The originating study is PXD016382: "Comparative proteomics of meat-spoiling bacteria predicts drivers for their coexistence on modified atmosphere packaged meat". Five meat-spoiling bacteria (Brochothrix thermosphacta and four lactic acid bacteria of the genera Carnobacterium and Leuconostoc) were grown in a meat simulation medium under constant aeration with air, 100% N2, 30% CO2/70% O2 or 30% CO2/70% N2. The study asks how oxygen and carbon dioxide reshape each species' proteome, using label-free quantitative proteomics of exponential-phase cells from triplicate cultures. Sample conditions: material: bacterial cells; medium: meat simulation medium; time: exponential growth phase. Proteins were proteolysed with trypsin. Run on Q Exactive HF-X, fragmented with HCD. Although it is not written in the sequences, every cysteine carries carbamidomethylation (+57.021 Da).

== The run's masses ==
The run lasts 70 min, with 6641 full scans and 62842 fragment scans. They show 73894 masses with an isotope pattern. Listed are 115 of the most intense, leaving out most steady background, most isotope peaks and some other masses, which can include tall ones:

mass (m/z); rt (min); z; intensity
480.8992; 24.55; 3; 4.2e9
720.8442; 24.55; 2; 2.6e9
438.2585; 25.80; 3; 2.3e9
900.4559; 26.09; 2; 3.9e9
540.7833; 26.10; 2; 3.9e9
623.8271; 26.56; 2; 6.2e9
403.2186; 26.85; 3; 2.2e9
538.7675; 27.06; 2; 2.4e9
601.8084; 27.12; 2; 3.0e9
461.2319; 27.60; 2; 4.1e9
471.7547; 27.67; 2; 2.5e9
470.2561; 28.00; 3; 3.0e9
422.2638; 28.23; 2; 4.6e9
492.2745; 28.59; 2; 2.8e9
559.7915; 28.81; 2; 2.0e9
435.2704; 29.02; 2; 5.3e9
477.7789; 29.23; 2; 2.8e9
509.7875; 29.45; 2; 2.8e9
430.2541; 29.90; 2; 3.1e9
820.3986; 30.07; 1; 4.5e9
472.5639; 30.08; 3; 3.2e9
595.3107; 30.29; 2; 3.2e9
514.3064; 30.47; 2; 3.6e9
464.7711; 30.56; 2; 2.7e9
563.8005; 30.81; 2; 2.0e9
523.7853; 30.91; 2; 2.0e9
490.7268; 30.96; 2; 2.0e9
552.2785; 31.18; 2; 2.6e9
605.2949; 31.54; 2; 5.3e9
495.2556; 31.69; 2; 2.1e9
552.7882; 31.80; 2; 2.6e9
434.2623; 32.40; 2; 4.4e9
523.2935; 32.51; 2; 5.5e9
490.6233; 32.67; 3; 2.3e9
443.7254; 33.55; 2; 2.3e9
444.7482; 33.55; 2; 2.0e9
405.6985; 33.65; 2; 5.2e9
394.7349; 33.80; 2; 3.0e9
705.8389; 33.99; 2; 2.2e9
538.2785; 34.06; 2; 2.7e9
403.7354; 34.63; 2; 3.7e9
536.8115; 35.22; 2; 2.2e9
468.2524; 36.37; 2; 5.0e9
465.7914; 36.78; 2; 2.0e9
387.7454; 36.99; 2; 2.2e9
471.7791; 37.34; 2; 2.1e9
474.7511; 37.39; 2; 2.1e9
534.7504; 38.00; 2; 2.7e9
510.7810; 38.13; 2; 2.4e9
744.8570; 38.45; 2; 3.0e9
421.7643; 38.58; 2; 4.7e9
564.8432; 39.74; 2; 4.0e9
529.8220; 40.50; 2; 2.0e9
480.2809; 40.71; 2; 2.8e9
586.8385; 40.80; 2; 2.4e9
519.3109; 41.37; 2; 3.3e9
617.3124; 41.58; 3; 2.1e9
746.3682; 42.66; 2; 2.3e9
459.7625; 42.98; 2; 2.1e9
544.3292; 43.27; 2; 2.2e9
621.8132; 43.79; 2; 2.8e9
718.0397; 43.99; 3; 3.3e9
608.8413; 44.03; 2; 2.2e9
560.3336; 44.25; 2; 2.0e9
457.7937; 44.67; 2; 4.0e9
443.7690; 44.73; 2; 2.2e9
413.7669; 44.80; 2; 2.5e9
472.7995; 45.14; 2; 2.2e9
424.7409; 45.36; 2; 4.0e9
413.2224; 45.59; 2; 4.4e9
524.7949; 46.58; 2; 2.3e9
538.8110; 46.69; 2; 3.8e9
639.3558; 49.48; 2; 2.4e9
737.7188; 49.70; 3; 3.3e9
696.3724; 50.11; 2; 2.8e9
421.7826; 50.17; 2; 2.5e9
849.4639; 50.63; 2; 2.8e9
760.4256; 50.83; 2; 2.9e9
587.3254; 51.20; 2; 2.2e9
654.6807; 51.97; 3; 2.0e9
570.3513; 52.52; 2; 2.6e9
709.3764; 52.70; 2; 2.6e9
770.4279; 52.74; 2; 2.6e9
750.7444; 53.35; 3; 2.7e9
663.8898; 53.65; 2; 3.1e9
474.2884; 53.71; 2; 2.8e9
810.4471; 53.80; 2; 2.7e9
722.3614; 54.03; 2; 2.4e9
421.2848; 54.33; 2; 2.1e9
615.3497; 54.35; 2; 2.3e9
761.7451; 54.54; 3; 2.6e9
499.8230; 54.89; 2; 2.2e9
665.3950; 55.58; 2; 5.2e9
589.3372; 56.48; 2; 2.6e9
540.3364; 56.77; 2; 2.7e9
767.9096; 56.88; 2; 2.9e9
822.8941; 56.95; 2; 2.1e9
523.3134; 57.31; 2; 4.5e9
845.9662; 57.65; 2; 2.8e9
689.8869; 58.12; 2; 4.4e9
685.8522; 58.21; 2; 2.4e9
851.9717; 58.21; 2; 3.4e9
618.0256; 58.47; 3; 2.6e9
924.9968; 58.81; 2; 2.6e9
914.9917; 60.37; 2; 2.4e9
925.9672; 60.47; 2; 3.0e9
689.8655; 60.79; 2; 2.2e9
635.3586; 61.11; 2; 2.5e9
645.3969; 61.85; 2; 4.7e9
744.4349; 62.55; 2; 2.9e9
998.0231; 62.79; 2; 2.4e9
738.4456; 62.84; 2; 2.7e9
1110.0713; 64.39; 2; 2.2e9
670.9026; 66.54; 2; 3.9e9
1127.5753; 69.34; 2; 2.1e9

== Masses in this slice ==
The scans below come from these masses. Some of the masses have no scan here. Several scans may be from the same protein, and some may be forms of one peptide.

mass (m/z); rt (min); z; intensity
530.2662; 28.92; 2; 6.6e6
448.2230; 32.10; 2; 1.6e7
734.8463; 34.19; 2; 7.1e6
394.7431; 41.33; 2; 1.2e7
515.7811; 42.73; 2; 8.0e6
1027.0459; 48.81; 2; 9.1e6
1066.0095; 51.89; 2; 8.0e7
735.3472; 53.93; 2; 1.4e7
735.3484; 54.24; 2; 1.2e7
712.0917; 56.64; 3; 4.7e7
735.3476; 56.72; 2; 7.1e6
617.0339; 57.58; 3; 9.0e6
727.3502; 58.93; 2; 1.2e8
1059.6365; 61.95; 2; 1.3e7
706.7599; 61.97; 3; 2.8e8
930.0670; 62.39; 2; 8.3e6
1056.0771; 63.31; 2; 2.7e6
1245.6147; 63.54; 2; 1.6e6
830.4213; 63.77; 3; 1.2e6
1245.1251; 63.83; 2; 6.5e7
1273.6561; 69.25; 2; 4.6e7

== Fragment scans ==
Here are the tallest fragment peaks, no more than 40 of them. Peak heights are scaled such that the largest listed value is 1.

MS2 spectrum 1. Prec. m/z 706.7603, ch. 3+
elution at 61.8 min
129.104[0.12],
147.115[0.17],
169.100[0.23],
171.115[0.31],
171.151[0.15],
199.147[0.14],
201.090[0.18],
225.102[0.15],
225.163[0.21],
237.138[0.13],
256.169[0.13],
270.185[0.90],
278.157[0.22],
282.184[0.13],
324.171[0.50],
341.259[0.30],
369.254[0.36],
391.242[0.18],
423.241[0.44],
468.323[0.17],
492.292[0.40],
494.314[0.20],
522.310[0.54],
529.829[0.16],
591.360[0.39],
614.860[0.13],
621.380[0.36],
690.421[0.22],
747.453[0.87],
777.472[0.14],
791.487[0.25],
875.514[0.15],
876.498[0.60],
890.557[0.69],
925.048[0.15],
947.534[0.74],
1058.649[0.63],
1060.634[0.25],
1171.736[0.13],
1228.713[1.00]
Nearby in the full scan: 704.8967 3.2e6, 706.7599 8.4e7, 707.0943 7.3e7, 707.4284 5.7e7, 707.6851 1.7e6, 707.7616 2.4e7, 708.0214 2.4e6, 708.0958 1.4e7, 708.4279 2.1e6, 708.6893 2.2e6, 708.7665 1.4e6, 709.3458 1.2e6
What it could be:
1. LGVVVVSHVPAIAEGVVTLMK, 99%
Protein: phosphoenolpyruvate--glycerone phosphotransferase (dhaM, A0AAW9K1T7)
Peak identities:
1228.713  y12
270.185  b3
747.453  y7
947.534  y9
890.557  b9
1058.649  b11
876.498  y8
324.171  int. VSH
423.241  int. VVSH
492.292  y4
591.360  y5
369.254  b4
171.115  b2
341.259  a4
791.487  b8
169.100  int. PA
278.157  y2
494.314  b10 2+
391.242  y3
201.090  int. AE
468.323  b5
147.115  y1
529.829  b11 2+
925.048  y18 2+
875.514  y17 2+
225.102  int. SH
171.151  int. VV-CO
199.147  int. VV
237.138  int. HV
256.169  int. GVV
614.860  y12 2+
1171.736  b12
282.184  int. PAI
129.104  y1-H2O

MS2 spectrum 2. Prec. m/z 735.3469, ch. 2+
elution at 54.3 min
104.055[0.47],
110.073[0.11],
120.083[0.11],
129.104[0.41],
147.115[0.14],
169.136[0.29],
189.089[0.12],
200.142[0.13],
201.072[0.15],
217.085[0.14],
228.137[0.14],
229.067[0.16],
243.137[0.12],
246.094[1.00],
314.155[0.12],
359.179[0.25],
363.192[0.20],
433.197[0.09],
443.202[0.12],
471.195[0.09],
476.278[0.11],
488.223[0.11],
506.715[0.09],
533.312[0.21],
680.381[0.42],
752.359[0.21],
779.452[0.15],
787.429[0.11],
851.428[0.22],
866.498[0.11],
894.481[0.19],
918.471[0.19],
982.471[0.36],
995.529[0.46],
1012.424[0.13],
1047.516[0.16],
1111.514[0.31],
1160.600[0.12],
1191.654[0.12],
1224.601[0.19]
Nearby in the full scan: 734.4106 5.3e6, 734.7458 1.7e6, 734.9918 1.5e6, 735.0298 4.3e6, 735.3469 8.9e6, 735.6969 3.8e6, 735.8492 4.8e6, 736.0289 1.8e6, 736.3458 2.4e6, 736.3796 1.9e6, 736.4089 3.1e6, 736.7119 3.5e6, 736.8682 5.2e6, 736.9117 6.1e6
What it could be:
1. MNLEMVM(ox)ELTDK, 99%
Protein: phosphoenolpyruvate--glycerone phosphotransferase (dhaM, A0AAW9K1T7)
Peak identities:
246.094  b2
104.055  imm M
129.104  y1-H2O
982.471  y8
1111.514  y9
359.179  b3
851.428  y7
752.359  y6
363.192  y3
918.471  y8-CH4SO
1224.601  y10
1047.516  y9-CH4SO
229.067  b2-NH3
217.085  int. TD
147.115  y1
228.137  int. NL
200.142  int. NL-CO
189.089  int. TD-CO
243.137  int. LE
1160.600  y10-CH4SO
787.429  y7-CH4SO
488.223  b4
476.278  y4
471.195  b4-NH3

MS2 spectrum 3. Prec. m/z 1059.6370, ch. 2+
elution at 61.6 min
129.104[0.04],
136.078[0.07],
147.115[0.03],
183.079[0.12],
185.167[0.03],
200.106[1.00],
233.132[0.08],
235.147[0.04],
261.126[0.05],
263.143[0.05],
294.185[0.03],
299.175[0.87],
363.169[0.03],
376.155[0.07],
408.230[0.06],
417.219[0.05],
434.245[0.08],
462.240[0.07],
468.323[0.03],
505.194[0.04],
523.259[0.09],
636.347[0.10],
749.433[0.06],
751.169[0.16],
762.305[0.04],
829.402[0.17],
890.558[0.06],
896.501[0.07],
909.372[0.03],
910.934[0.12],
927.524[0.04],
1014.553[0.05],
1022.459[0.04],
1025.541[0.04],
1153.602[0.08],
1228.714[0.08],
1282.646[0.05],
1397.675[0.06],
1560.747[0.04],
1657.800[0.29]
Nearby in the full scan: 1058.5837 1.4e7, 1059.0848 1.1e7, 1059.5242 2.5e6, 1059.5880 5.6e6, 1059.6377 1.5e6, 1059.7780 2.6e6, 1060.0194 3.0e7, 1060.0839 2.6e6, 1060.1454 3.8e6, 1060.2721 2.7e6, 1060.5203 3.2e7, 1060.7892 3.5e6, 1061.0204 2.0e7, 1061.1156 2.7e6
Same neutral mass as scan 1, in a different charge state and at about the same time. Shared peaks include scan 1's b5, b9, y1 and y12.
What it could be:
1. LGVVVVSHVPAIAEGVVTLMK, 60%
Protein: phosphoenolpyruvate--glycerone phosphotransferase (dhaM, A0AAW9K1T7), if the peptide is right
Peak identities:
1228.714  y12
890.558  b9
261.126  y2-NH3
147.115  y1
468.323  b5

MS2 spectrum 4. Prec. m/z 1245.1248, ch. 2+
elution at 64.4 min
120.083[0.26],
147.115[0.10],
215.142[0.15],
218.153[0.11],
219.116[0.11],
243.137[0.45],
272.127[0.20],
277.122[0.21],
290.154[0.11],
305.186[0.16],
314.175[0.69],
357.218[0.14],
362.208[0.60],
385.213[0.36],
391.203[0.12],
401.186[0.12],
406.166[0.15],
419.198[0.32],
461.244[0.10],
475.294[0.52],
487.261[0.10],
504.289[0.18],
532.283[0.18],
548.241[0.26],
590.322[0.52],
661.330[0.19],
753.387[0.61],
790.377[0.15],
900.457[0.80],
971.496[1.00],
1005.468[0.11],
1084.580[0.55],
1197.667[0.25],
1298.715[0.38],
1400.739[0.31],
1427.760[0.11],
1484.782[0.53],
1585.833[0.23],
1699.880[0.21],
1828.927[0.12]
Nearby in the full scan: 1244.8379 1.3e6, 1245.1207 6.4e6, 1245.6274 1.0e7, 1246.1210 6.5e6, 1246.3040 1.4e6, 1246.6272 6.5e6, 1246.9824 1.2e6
What it could be:
1. IEAAFEENTGETLLAFYDLGSAK, 99%
Protein: phosphoenolpyruvate--glycerone phosphotransferase (dhaM, A0AAW9K1T7)
Peak identities:
971.496  y9
900.457  y8
314.175  b3
753.387  y7
362.208  y4
1084.580  y10
1484.782  y14
475.294  y5
590.322  y6
243.137  b2
1298.715  y12
385.213  b4
419.198  int. EAAF
120.083  imm F
1197.667  y11
1585.833  y15
1699.880  y16
277.122  int. FE
272.127  int. EAA
661.330  b6
532.283  b5
504.289  a5
305.186  y3
406.166  int. FEE
215.142  a2
790.377  b7
357.218  a4
1828.927  y17
219.116  int. AF
1427.760  y13
290.154  int. AAF
218.153  y2
1005.468  b9
147.115  y1

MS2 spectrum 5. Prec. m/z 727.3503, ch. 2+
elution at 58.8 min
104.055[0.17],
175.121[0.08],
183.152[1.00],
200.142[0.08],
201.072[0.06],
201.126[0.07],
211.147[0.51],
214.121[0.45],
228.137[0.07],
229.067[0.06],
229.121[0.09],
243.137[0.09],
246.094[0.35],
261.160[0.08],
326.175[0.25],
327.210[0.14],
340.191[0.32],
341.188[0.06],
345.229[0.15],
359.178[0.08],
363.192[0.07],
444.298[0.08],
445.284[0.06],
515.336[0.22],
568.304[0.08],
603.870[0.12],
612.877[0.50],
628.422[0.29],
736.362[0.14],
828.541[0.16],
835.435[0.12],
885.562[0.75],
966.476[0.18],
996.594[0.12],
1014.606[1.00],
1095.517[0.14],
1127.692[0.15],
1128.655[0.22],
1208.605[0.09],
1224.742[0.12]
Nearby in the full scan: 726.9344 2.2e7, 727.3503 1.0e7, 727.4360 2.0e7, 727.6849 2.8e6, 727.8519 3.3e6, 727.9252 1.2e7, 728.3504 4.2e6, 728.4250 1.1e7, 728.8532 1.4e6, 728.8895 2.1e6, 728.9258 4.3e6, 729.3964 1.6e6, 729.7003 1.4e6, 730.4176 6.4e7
Against scan 2, the neutral mass is about 15.99 Da lighter. Shared peaks include scan 2's b2, b3 and y3. Moved by the same mass: scan 2's y6 to 736.362, y7 to 835.435, y8 to 966.476, y9 to 1095.517, y10 to 1208.605.
What it could be:
1. MNLEMVMELTDK, 99%
Protein: phosphoenolpyruvate--glycerone phosphotransferase (dhaM, A0AAW9K1T7)
Peak identities:
246.094  b2
966.476  y8
104.055  imm M
736.362  y6
1095.517  y9
835.435  y7
1208.605  y10
359.178  b3
363.192  y3
229.067  b2-NH3
Further peaks fit a co-eluting peptide: LDPIEGTVIAVGLR (2+), giving y1 175.121, b2 229.121, b3 326.175, y3 345.229, y4 444.298, y5 515.336, b5 568.304, y6 628.422, y8 828.541, y9 885.562, y10 1014.606, y11 1127.692, y12 1224.742

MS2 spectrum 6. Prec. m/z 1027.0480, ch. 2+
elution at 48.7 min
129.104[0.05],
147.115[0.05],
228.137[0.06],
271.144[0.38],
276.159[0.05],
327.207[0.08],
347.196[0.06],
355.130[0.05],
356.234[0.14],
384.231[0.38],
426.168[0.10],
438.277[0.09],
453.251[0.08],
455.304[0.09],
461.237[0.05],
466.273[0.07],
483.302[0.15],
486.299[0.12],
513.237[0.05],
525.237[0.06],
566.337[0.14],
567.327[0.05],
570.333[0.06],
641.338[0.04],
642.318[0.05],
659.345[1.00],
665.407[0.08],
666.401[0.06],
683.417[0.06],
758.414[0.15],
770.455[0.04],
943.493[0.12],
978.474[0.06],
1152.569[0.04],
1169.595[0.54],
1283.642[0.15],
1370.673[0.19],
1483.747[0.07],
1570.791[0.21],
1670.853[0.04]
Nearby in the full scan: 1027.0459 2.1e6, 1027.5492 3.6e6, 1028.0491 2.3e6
What it could be:
1. GVNLVSLSNPEGQVPTNAEK, 99%
Protein: DUF4357 domain-containing protein (RAK27_13200, A0AAW9K5Y7)
Peak identities:
659.345  y6
1169.595  y11
271.144  b3
384.231  b4
1570.791  y15
1370.673  y13
758.414  y7
483.302  b5
1283.642  y12
356.234  a4
943.493  y9
455.304  a5
665.407  b7-H2O
327.207  int. VNL
466.273  b5-NH3
1483.747  y14
228.137  int. NL
570.333  b6
683.417  b7
347.196  y3
642.318  y12 2+
276.159  y2
129.104  a2
513.237  int. PTNAE
147.115  y1
461.237  y4
641.338  y6-H2O
770.455  b8
1152.569  y11-NH3

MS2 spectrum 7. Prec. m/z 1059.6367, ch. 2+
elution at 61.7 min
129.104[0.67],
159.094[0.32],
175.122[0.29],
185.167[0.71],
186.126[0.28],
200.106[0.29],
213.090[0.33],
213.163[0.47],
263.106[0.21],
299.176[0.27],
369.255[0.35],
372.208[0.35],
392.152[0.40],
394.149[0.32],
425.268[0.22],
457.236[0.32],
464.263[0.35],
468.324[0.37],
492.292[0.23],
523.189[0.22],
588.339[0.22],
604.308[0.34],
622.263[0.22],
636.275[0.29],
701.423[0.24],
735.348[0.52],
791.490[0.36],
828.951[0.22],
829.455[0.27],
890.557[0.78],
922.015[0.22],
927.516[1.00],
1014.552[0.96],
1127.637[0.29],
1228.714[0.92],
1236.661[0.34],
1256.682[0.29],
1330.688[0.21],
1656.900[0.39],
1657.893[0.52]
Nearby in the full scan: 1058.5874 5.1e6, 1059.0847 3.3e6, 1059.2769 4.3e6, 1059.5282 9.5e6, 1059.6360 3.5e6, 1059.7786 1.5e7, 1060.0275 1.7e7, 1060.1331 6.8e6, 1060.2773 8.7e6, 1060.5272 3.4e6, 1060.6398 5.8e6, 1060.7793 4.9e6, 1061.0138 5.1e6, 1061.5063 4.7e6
The same neutral mass as scan 1, in a different charge state and at about the same time. Recurring here: scan 1's b4, b5, b8, b9, y4 and y12.
What it could be:
1. LGVVVVSHVPAIAEGVVTLMK, 85%
Protein: phosphoenolpyruvate--glycerone phosphotransferase (dhaM, A0AAW9K1T7)
Peak identities:
1228.714  y12
890.557  b9
129.104  y1-H2O
468.324  b5
791.490  b8
369.255  b4
492.292  y4

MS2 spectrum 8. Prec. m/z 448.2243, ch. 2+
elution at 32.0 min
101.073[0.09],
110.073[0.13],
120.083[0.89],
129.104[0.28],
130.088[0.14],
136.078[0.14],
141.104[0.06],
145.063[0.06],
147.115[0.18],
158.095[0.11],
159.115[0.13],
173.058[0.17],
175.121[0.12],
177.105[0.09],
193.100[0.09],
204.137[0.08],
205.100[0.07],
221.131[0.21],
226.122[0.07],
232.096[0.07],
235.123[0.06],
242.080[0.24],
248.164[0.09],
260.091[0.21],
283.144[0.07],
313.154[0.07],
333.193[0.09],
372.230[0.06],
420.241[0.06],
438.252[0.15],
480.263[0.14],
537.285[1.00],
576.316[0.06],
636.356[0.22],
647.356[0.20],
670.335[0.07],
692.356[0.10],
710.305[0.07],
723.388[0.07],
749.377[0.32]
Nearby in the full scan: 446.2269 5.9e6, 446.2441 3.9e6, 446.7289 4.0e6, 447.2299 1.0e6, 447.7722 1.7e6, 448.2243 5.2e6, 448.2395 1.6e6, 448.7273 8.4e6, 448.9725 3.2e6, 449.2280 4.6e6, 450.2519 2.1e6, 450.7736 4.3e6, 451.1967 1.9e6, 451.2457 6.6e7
What it could be:
1. DGSVGFSAR, 99%
Protein: DUF4357 domain-containing protein (RAK27_13200, A0AAW9K5Y7)
Peak identities:
537.285  y5
120.083  imm F
242.080  b3-H2O
636.356  y6
260.091  b3
173.058  b2
480.263  y4
175.121  y1
158.095  y1-NH3
333.193  y3
177.105  int. GF-CO
205.100  int. GF
723.388  y7
232.096  a3
145.063  a2

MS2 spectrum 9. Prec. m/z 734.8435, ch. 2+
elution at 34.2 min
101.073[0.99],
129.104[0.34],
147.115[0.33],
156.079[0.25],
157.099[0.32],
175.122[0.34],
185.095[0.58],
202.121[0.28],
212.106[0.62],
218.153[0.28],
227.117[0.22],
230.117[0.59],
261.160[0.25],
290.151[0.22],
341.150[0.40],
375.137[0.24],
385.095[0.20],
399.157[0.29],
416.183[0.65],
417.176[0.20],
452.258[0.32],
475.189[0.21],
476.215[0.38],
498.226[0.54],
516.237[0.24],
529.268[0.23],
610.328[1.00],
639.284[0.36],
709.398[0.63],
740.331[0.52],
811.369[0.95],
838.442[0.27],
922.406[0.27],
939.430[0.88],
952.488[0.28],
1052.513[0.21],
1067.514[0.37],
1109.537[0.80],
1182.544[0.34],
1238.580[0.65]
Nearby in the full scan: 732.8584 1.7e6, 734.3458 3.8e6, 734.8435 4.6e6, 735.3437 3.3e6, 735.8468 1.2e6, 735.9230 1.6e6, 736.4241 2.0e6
What it could be:
1. AGGTDDNEVGTSFAK, 98%
Protein: phosphoenolpyruvate--glycerone phosphotransferase (dhaM, A0AAW9K1T7)
Peak identities:
610.328  y6
101.073  a2
709.398  y7
1067.514  y10
1182.544  y11
129.104  y1-H2O
147.115  y1
452.258  y4
952.488  y9
218.153  y2
838.442  y8

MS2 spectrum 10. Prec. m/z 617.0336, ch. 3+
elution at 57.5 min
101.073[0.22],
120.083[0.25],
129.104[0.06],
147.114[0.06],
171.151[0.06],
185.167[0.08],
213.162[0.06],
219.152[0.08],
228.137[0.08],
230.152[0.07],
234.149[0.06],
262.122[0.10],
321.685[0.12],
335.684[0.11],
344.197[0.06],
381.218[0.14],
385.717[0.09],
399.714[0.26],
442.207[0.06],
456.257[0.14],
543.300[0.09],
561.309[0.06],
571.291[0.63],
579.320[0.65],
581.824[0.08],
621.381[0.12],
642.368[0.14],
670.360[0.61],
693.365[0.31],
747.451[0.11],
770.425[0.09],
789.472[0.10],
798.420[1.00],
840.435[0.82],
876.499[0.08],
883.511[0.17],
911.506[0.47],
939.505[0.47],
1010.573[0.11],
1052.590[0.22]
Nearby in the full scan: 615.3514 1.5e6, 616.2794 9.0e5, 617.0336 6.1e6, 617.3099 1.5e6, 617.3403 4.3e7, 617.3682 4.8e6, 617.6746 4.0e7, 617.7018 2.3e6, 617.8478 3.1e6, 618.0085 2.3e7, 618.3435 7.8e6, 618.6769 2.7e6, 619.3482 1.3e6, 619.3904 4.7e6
Relative to scan 1, the neutral mass is about 269.18 Da lighter. The peaks in common include scan 1's y1, y7 and y8. Moved by the same mass: that scan's b9 to 621.381 (b6 here), b11 to 789.472 (b8 here).
What it could be:
1. VVVSHVPAIAEGVVTLMK, 70%
Protein: phosphoenolpyruvate--glycerone phosphotransferase (dhaM, A0AAW9K1T7), if the peptide is right
Peak identities:
621.381  b6
747.451  y7
789.472  b8
876.499  y8
129.104  y1-H2O
171.151  a2
147.114  y1

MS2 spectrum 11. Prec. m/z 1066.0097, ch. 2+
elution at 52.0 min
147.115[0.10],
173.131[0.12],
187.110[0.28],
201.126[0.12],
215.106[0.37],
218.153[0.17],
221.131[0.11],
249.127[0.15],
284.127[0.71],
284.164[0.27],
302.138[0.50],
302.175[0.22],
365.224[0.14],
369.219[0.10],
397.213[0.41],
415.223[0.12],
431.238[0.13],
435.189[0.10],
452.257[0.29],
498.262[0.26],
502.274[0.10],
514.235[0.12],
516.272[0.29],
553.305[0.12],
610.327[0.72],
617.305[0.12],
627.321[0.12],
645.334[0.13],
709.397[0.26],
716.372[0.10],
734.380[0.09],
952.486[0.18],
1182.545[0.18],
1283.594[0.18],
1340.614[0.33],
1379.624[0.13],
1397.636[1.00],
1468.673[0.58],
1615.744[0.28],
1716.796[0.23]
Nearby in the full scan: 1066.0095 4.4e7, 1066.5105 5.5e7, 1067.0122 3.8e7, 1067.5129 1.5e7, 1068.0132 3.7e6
Relative to scan 9, the neutral mass is about 662.33 Da heavier. The peaks in common include scan 9's y1, y2, y4, y6, y7, y9 and y11.
What it could be:
1. DVSITFAGGTDDNEVGTSFAK, 99%
Protein: phosphoenolpyruvate--glycerone phosphotransferase (dhaM, A0AAW9K1T7)
Peak identities:
1397.636  y14
610.327  y6
284.127  b3-H2O
1468.673  y15
302.138  b3
397.213  b4-H2O
215.106  b2
1340.614  y13
516.272  b5
452.257  y4
187.110  a2
1615.744  y16
284.164  int. SIT-H2O
709.397  y7
498.262  b5-H2O
1716.796  y17
302.175  int. SIT
1182.545  y11
1283.594  y12
952.486  y9
218.153  y2
249.127  int. TF
365.224  y3
645.334  b6-H2O
1379.624  y14-H2O
201.126  y2-NH3
415.223  b4
553.305  y5
221.131  int. TF-CO
716.372  b7-H2O
147.115  y1
734.380  b7

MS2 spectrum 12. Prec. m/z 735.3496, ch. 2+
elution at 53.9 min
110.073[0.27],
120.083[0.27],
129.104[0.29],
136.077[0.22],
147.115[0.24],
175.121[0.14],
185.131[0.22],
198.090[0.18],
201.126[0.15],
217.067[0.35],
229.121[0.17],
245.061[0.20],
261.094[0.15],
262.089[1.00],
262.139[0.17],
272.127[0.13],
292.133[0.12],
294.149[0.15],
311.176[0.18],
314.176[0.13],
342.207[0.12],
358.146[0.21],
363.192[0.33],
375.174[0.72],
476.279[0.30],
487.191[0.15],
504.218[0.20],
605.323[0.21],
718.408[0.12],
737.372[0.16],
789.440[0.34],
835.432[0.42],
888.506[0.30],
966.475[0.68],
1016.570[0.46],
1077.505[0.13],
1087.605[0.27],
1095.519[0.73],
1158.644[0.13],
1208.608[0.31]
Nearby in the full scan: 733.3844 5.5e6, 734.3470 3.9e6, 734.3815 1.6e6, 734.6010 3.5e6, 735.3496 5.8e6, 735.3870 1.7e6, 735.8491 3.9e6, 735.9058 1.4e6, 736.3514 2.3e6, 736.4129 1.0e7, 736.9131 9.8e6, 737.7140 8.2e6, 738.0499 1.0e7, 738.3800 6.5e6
The same precursor as scan 2 and at about the same time. A modification may sit on another residue here, which would move the fragments between the two sites. Recurring here: that scan's y1, y3 and y4.
What it could be:
1. M(ox)NLEMVMELTDK, 99%
Protein: phosphoenolpyruvate--glycerone phosphotransferase (dhaM, A0AAW9K1T7)
Peak identities:
262.089  b2
1095.519  y9
375.174  b3
966.475  y8
835.432  y7
363.192  y3
1208.608  y10
476.279  y4
129.104  y1-H2O
147.115  y1
358.146  b3-NH3
605.323  y5
245.061  b2-NH3
504.218  b4
198.090  b2-CH4SO
311.176  b3-CH4SO
261.094  int. EM
487.191  b4-NH3
1077.505  y9-H2O

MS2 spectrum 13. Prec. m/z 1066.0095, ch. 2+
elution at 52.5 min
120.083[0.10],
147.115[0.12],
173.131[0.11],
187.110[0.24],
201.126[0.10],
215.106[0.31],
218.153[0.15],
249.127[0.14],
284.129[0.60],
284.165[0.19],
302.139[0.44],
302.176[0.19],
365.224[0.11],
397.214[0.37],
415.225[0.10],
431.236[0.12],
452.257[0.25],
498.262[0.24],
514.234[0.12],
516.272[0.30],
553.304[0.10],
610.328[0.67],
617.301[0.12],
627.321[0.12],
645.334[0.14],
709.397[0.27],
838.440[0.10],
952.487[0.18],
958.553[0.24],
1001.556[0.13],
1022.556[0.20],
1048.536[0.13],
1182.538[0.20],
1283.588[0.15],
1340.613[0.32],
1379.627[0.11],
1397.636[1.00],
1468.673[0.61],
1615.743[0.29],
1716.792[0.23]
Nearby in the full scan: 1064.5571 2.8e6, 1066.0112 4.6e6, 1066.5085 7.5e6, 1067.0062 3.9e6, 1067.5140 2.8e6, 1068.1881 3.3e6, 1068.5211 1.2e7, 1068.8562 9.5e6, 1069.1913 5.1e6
Same precursor as scan 11 and at about the same time. Shared peaks include that scan's y9, y11, y12, y13, y14, y15, y16 and y17.
What it could be:
1. DVSITFAGGTDDNEVGTSFAK, 99%
Protein: phosphoenolpyruvate--glycerone phosphotransferase (dhaM, A0AAW9K1T7)
Peak identities:
1397.636  y14
610.328  y6
1468.673  y15
284.129  b3-H2O
302.139  b3
397.214  b4-H2O
1340.613  y13
215.106  b2
516.272  b5
1615.743  y16
709.397  y7
452.257  y4
187.110  a2
498.262  b5-H2O
1716.792  y17
1182.538  y11
284.165  int. SIT-H2O
302.176  int. SIT
952.487  y9
1283.588  y12
218.153  y2
645.334  b6-H2O
249.127  int. TF
147.115  y1
1379.627  y14-H2O
365.224  y3
838.440  y8
120.083  imm F
553.304  y5
415.225  b4
201.126  y2-NH3

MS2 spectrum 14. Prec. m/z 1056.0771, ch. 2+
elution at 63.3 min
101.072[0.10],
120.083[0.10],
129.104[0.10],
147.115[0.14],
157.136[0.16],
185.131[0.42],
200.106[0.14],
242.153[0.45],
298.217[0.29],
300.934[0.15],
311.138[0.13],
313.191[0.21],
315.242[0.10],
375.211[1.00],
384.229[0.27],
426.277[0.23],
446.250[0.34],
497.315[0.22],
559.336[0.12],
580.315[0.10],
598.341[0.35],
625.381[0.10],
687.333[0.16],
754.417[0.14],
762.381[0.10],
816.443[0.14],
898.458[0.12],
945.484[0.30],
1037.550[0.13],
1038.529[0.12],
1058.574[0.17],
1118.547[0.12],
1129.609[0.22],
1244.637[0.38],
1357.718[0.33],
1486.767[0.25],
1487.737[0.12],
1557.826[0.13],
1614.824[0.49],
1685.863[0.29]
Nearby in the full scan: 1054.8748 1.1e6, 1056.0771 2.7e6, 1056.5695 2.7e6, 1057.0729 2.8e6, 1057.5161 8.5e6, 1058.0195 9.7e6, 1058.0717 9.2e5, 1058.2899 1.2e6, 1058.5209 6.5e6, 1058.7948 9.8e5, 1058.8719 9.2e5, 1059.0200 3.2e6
What it could be:
1. ALIQAGAELDAIEEQLAPMK, 99%
Protein: phosphoenolpyruvate--glycerone phosphotransferase (dhaM, A0AAW9K1T7)
Peak identities:
375.211  y3
1614.824  y15
242.153  int. IQ
185.131  b2
1244.637  y11
446.250  y4
1357.718  y12
945.484  y8
1685.863  y16
298.217  b3
1486.767  y13
426.277  b4
497.315  b5
1129.609  y10
313.191  int. IQA
1058.574  y9
157.136  a2
147.115  y1
200.106  int. QA
816.443  y7
754.417  b8
559.336  y5
898.458  y17-H2O 2+
101.072  imm Q
625.381  b7
129.104  y1-H2O

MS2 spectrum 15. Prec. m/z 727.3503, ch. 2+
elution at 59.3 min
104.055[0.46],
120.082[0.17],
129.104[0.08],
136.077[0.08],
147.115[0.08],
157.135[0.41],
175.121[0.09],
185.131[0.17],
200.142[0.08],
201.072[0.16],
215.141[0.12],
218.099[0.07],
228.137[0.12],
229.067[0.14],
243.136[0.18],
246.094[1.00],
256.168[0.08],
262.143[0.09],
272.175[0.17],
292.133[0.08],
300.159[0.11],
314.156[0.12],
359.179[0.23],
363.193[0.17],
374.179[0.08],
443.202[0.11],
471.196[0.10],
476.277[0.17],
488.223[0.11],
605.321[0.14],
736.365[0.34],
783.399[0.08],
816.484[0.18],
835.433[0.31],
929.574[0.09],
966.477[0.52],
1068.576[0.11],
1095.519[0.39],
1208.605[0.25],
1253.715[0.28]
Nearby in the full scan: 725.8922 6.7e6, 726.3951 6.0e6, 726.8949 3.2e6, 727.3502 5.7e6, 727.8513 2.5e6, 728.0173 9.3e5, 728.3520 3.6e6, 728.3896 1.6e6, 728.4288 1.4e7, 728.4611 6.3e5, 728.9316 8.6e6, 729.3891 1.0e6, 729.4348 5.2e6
Same precursor as scan 5 and at about the same time. Shared peaks include that scan's b2, b3, y3, y6, y7, y8, y9 and y10.
What it could be:
1. MNLEMVMELTDK, 99%
Protein: phosphoenolpyruvate--glycerone phosphotransferase (dhaM, A0AAW9K1T7)
Peak identities:
246.094  b2
966.477  y8
104.055  imm M
1095.519  y9
736.365  y6
835.433  y7
1208.605  y10
359.179  b3
243.136  int. LE
363.193  y3
476.277  y4
229.067  b2-NH3
605.321  y5
215.141  int. LT
228.137  int. NL
488.223  b4
471.196  b4-NH3
262.143  y2
374.179  int. LEM
129.104  y1-H2O
147.115  y1
200.142  int. NL-CO
218.099  a2

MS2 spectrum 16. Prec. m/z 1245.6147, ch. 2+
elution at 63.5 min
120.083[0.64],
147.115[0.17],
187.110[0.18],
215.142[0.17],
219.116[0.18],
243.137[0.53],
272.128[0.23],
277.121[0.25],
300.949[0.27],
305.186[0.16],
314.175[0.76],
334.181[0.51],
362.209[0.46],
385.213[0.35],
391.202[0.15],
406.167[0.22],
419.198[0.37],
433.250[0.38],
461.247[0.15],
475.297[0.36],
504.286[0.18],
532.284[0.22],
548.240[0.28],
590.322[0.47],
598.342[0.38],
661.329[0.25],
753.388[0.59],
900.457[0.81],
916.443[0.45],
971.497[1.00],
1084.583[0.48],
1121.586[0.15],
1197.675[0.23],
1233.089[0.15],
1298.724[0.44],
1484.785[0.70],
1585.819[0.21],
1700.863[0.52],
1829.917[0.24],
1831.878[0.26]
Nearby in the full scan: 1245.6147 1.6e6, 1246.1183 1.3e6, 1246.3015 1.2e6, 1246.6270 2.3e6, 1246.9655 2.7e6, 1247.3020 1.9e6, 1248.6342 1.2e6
Relative to scan 4, the neutral mass is about 0.98 Da heavier. Shared peaks include that scan's y6, y7, y8, y9, y10, y11, y12 and y14. Shifted by that mass: that scan's y16 to 1700.863, y17 to 1829.917.
What it could be:
1. IEAAFEEN(deam)TGETLLAFYDLGSAK, 98%
Protein: phosphoenolpyruvate--glycerone phosphotransferase (dhaM, A0AAW9K1T7)
Peak identities:
971.497  y9
900.457  y8
314.175  b3
1484.785  y14
120.083  imm F
753.388  y7
243.137  b2
1700.863  y16
1084.583  y10
590.322  y6
362.209  y4
1298.724  y12
419.198  int. EAAF
475.297  y5
385.213  b4
661.329  b6
277.121  int. FE
1829.917  y17
272.128  int. EAA
1197.675  y11
532.284  b5
406.167  int. FEE
504.286  a5
219.116  int. AF
147.115  y1
215.142  a2
305.186  y3

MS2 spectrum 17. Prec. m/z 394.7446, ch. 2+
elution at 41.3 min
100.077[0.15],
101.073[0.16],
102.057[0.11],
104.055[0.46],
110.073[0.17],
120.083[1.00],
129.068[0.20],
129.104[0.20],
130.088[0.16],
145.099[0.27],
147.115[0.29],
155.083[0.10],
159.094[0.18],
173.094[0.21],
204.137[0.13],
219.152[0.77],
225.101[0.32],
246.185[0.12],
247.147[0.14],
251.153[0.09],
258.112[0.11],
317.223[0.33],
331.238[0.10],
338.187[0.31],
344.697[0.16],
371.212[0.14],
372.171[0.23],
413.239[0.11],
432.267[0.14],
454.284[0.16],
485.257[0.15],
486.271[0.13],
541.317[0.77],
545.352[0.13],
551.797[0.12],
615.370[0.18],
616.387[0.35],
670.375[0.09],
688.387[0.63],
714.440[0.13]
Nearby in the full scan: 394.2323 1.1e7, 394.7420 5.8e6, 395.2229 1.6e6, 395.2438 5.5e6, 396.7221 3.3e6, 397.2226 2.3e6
What it could be:
1. ATALWVK, 90%
Protein: DUF4357 domain-containing protein (RAK27_13200, A0AAW9K5Y7)
Peak identities:
616.387  y5
147.115  y1
145.099  a2
173.094  b2
129.104  y1-H2O
159.094  imm W
130.088  y1-NH3
432.267  y3
545.352  y4
246.185  y2
155.083  b2-H2O

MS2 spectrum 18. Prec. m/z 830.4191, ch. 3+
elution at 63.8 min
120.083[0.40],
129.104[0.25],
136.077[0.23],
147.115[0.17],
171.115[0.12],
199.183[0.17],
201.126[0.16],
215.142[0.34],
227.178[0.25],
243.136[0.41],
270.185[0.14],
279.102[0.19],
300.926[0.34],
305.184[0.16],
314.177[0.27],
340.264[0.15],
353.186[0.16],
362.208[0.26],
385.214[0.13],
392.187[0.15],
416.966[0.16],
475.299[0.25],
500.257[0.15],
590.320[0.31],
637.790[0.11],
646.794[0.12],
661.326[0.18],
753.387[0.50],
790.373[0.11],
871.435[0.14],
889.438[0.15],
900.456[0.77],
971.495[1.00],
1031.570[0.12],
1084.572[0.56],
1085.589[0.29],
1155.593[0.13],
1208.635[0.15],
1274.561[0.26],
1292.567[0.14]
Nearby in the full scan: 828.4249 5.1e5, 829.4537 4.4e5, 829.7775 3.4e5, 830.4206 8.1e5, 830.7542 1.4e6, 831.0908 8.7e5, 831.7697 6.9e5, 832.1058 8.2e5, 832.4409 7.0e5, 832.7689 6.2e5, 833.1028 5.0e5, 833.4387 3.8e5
Same neutral mass as scan 4, at another charge. Recurring here: scan 4's y3, y4, y5, y6, y7, y8, y9 and y10.
What it could be:
1. IEAAFEENTGETLLAFYDLGSAK, 99%
Protein: phosphoenolpyruvate--glycerone phosphotransferase (dhaM, A0AAW9K1T7)
Peak identities:
971.495  y9
900.456  y8
1084.572  y10
753.387  y7
243.136  b2
120.083  imm F
215.142  a2
590.320  y6
314.177  b3
362.208  y4
1274.561  b12-H2O
475.299  y5
227.178  int. LL
129.104  y1-H2O
136.077  imm Y
279.102  int. YD
661.326  b6
199.183  int. LL-CO
147.115  y1
305.184  y3
201.126  y2-NH3
392.187  int. YDL
1292.567  b12
385.214  b4
171.115  int. LG
790.373  b7

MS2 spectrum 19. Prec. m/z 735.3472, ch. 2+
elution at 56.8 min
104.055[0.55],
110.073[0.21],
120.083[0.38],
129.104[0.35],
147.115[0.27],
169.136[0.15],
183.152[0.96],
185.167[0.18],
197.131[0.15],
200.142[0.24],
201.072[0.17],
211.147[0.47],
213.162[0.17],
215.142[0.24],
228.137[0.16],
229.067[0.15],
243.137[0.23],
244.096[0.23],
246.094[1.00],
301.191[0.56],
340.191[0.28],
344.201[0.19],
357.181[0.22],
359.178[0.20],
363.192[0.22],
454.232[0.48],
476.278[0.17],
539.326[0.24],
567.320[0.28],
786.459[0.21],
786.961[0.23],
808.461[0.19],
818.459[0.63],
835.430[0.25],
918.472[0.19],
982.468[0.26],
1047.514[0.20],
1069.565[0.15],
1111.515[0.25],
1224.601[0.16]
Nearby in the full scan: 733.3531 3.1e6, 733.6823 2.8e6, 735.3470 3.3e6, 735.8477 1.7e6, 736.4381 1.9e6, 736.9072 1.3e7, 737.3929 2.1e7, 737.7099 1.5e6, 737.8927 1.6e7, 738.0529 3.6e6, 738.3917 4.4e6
Same precursor as scan 2, but 2 min later. A modification may sit on another residue here, which would move the fragments between the two sites. Shared peaks include that scan's b2, b3, y1, y3, y4, y8, y9 and y10.
What it could be:
1. MNLEM(ox)VMELTDK, 95%
Protein: phosphoenolpyruvate--glycerone phosphotransferase (dhaM, A0AAW9K1T7)
Peak identities:
246.094  b2
104.055  imm M
129.104  y1-H2O
147.115  y1
982.468  y8
835.430  y7
1111.515  y9
357.181  int. NLE
363.192  y3
1047.514  y9-CH4SO
359.178  b3
918.472  y8-CH4SO
476.278  y4
1224.601  y10
229.067  b2-NH3

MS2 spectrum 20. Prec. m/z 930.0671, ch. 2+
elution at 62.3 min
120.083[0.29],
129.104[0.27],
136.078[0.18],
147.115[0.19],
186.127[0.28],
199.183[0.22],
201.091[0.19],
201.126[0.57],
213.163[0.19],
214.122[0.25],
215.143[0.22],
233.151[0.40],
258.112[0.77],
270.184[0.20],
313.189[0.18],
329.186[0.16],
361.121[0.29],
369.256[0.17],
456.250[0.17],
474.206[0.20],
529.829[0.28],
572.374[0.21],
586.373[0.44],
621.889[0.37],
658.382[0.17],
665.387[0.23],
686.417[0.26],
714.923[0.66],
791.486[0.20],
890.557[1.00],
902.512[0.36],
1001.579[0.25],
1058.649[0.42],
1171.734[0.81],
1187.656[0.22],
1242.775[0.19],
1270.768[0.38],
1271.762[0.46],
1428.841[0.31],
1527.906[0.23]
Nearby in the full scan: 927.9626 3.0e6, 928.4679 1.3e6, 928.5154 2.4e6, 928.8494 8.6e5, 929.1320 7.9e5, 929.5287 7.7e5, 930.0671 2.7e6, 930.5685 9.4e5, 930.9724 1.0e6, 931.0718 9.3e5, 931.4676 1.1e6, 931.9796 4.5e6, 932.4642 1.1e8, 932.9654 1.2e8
Compared with scan 7, this peptide measures about 259.14 Da lighter. The peaks in common include that scan's b4, b8 and b9. Moved by the same mass: scan 7's y4 to 233.151 (y2 here).
What it could be:
1. LGVVVVSHVPAIAEGVVTL, 99%
Protein: phosphoenolpyruvate--glycerone phosphotransferase (dhaM, A0AAW9K1T7)
Peak identities:
890.557  b9
1171.734  b12
258.112  int. AEG
714.923  b15 2+
201.126  int. VT
586.373  b12 2+
1058.649  b11
233.151  y2
621.889  b13 2+
1428.841  b15
529.829  b11 2+
686.417  b14 2+
1527.906  b16
215.143  y2-H2O
270.184  b3
791.486  b8
201.091  int. AE
1242.775  b13
369.256  b4

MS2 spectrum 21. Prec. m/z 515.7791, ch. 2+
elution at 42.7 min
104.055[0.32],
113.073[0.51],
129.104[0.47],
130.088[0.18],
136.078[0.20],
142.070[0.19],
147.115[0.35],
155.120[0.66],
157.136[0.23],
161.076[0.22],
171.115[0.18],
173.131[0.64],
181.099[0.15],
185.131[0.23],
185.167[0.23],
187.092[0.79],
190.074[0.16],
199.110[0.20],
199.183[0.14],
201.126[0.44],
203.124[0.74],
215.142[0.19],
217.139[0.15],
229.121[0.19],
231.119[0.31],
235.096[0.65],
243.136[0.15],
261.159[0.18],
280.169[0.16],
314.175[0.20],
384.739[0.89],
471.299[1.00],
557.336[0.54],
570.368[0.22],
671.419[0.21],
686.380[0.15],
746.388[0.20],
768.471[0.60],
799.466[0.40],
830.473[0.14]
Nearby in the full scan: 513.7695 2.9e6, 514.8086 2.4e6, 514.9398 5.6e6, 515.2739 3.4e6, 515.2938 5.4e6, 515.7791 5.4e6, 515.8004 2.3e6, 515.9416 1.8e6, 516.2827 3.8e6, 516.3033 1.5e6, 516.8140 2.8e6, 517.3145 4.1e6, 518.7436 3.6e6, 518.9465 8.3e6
What it could be:
1. MMPTVPLNK, 90%
Protein: DUF4357 domain-containing protein (RAK27_13200, A0AAW9K5Y7)
Peak identities:
471.299  y4
384.739  y7 2+
235.096  a2
768.471  y7
129.104  y1-H2O
147.115  y1
104.055  imm M
570.368  y5
671.419  y6
261.159  y2
130.088  y1-NH3

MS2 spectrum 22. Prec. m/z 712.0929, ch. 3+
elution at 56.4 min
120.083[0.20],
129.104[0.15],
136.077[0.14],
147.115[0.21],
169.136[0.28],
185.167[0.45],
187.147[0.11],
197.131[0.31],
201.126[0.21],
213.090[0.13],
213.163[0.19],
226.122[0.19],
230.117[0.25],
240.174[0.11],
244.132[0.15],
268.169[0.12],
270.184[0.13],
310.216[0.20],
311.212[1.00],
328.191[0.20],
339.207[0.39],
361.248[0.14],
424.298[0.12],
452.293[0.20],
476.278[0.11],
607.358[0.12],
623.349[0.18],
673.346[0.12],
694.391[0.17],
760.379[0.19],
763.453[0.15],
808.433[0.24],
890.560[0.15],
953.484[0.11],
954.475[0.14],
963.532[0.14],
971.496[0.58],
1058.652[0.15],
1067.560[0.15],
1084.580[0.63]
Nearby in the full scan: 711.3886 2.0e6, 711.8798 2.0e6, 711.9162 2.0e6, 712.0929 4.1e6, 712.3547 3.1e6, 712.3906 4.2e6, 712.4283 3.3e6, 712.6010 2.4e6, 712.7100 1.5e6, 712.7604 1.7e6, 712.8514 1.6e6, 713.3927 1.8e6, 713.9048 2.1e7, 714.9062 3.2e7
Compared with scan 1, the neutral mass is about 16.00 Da heavier. Recurring here: that scan's b3, b9, b11 and y1. Moved by the same mass: that scan's y5 to 607.358, y7 to 763.453, y9 to 963.532.
What it could be:
1. LGVVVVSHVPAIAEGVVTLM(ox)K, 90%
Protein: phosphoenolpyruvate--glycerone phosphotransferase (dhaM, A0AAW9K1T7)
Peak identities:
147.115  y1
763.453  y7
129.104  y1-H2O
890.560  b9
1058.652  b11
963.532  y9
270.184  b3
607.358  y5

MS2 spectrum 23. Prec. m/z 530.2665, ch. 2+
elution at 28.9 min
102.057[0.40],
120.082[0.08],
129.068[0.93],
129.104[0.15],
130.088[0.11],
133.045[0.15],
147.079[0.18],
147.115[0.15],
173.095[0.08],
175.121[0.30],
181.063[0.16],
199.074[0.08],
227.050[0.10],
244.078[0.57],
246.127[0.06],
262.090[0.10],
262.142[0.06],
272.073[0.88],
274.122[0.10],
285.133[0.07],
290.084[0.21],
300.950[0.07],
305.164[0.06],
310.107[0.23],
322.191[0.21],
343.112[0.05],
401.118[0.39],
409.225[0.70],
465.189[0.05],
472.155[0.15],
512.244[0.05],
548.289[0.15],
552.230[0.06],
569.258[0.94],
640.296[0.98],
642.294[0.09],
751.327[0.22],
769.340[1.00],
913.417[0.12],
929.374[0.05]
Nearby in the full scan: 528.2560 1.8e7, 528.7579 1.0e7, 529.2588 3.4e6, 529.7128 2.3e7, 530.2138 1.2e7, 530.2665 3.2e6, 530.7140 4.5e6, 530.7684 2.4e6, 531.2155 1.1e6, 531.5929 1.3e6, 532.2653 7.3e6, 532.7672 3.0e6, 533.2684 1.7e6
What it could be:
1. LRYDYSDK, 90%
Protein: DUF4357 domain-containing protein (RAK27_13200, A0AAW9K5Y7)
Peak identities:
548.289  b4
129.104  y1-H2O
147.115  y1
913.417  b7
130.088  y1-NH3
262.142  y2
512.244  y4
Further peaks fit a co-eluting peptide: ECEACSFR (2+), giving y1 175.121, b2 290.084, y2 322.191, y3 409.225, y4 569.258, y5 640.296, y6 769.340, y7 929.374

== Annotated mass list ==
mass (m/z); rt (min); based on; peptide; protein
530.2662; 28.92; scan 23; LRYDYSDK; DUF4357 domain-containing protein (A0AAW9K5Y7)
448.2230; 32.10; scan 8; DGSVGFSAR; DUF4357 domain-containing protein (A0AAW9K5Y7)
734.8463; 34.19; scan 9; AGGTDDNEVGTSFAK; dhaM
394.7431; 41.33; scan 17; ATALWVK; DUF4357 domain-containing protein (A0AAW9K5Y7)
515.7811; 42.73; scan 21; MMPTVPLNK; DUF4357 domain-containing protein (A0AAW9K5Y7)
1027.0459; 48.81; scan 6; GVNLVSLSNPEGQVPTNAEK; DUF4357 domain-containing protein (A0AAW9K5Y7)
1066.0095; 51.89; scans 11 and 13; DVSITFAGGTDDNEVGTSFAK; dhaM
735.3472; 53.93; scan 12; M(ox)NLEMVMELTDK; dhaM
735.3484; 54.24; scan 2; MNLEMVM(ox)ELTDK; dhaM
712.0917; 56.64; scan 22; LGVVVVSHVPAIAEGVVTLM(ox)K; dhaM
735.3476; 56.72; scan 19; MNLEM(ox)VMELTDK; dhaM
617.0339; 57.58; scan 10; VVVSHVPAIAEGVVTLMK (uncertain); dhaM, if the peptide is right
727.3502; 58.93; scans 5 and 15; MNLEMVMELTDK; dhaM
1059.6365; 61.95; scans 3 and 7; LGVVVVSHVPAIAEGVVTLMK; dhaM
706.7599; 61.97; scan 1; LGVVVVSHVPAIAEGVVTLMK; dhaM
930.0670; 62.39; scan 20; LGVVVVSHVPAIAEGVVTL; dhaM
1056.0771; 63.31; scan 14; ALIQAGAELDAIEEQLAPMK; dhaM
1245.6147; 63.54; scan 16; IEAAFEEN(deam)TGETLLAFYDLGSAK; dhaM
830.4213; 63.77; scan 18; IEAAFEENTGETLLAFYDLGSAK; dhaM
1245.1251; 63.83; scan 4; IEAAFEENTGETLLAFYDLGSAK; dhaM
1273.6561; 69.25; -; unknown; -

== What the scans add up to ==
- Scans 1, 2, 4, 5, 7, 9, 11, 12, 13, 14, 15, 16, 18, 19, 20 and 22: 7 peptides of phosphoenolpyruvate--glycerone phosphotransferase (dhaM, A0AAW9K1T7). These scans cover residues 4-24, 29-84 and 102-121 of its 123 residues. Scans 3 and 10 may belong here too.
- Scans 6, 8, 17, 21 and 23: 5 peptides of DUF4357 domain-containing protein (RAK27_13200, A0AAW9K5Y7). These scans cover residues 95-114, 172-178, 190-207 and 212-219 of its 267 residues.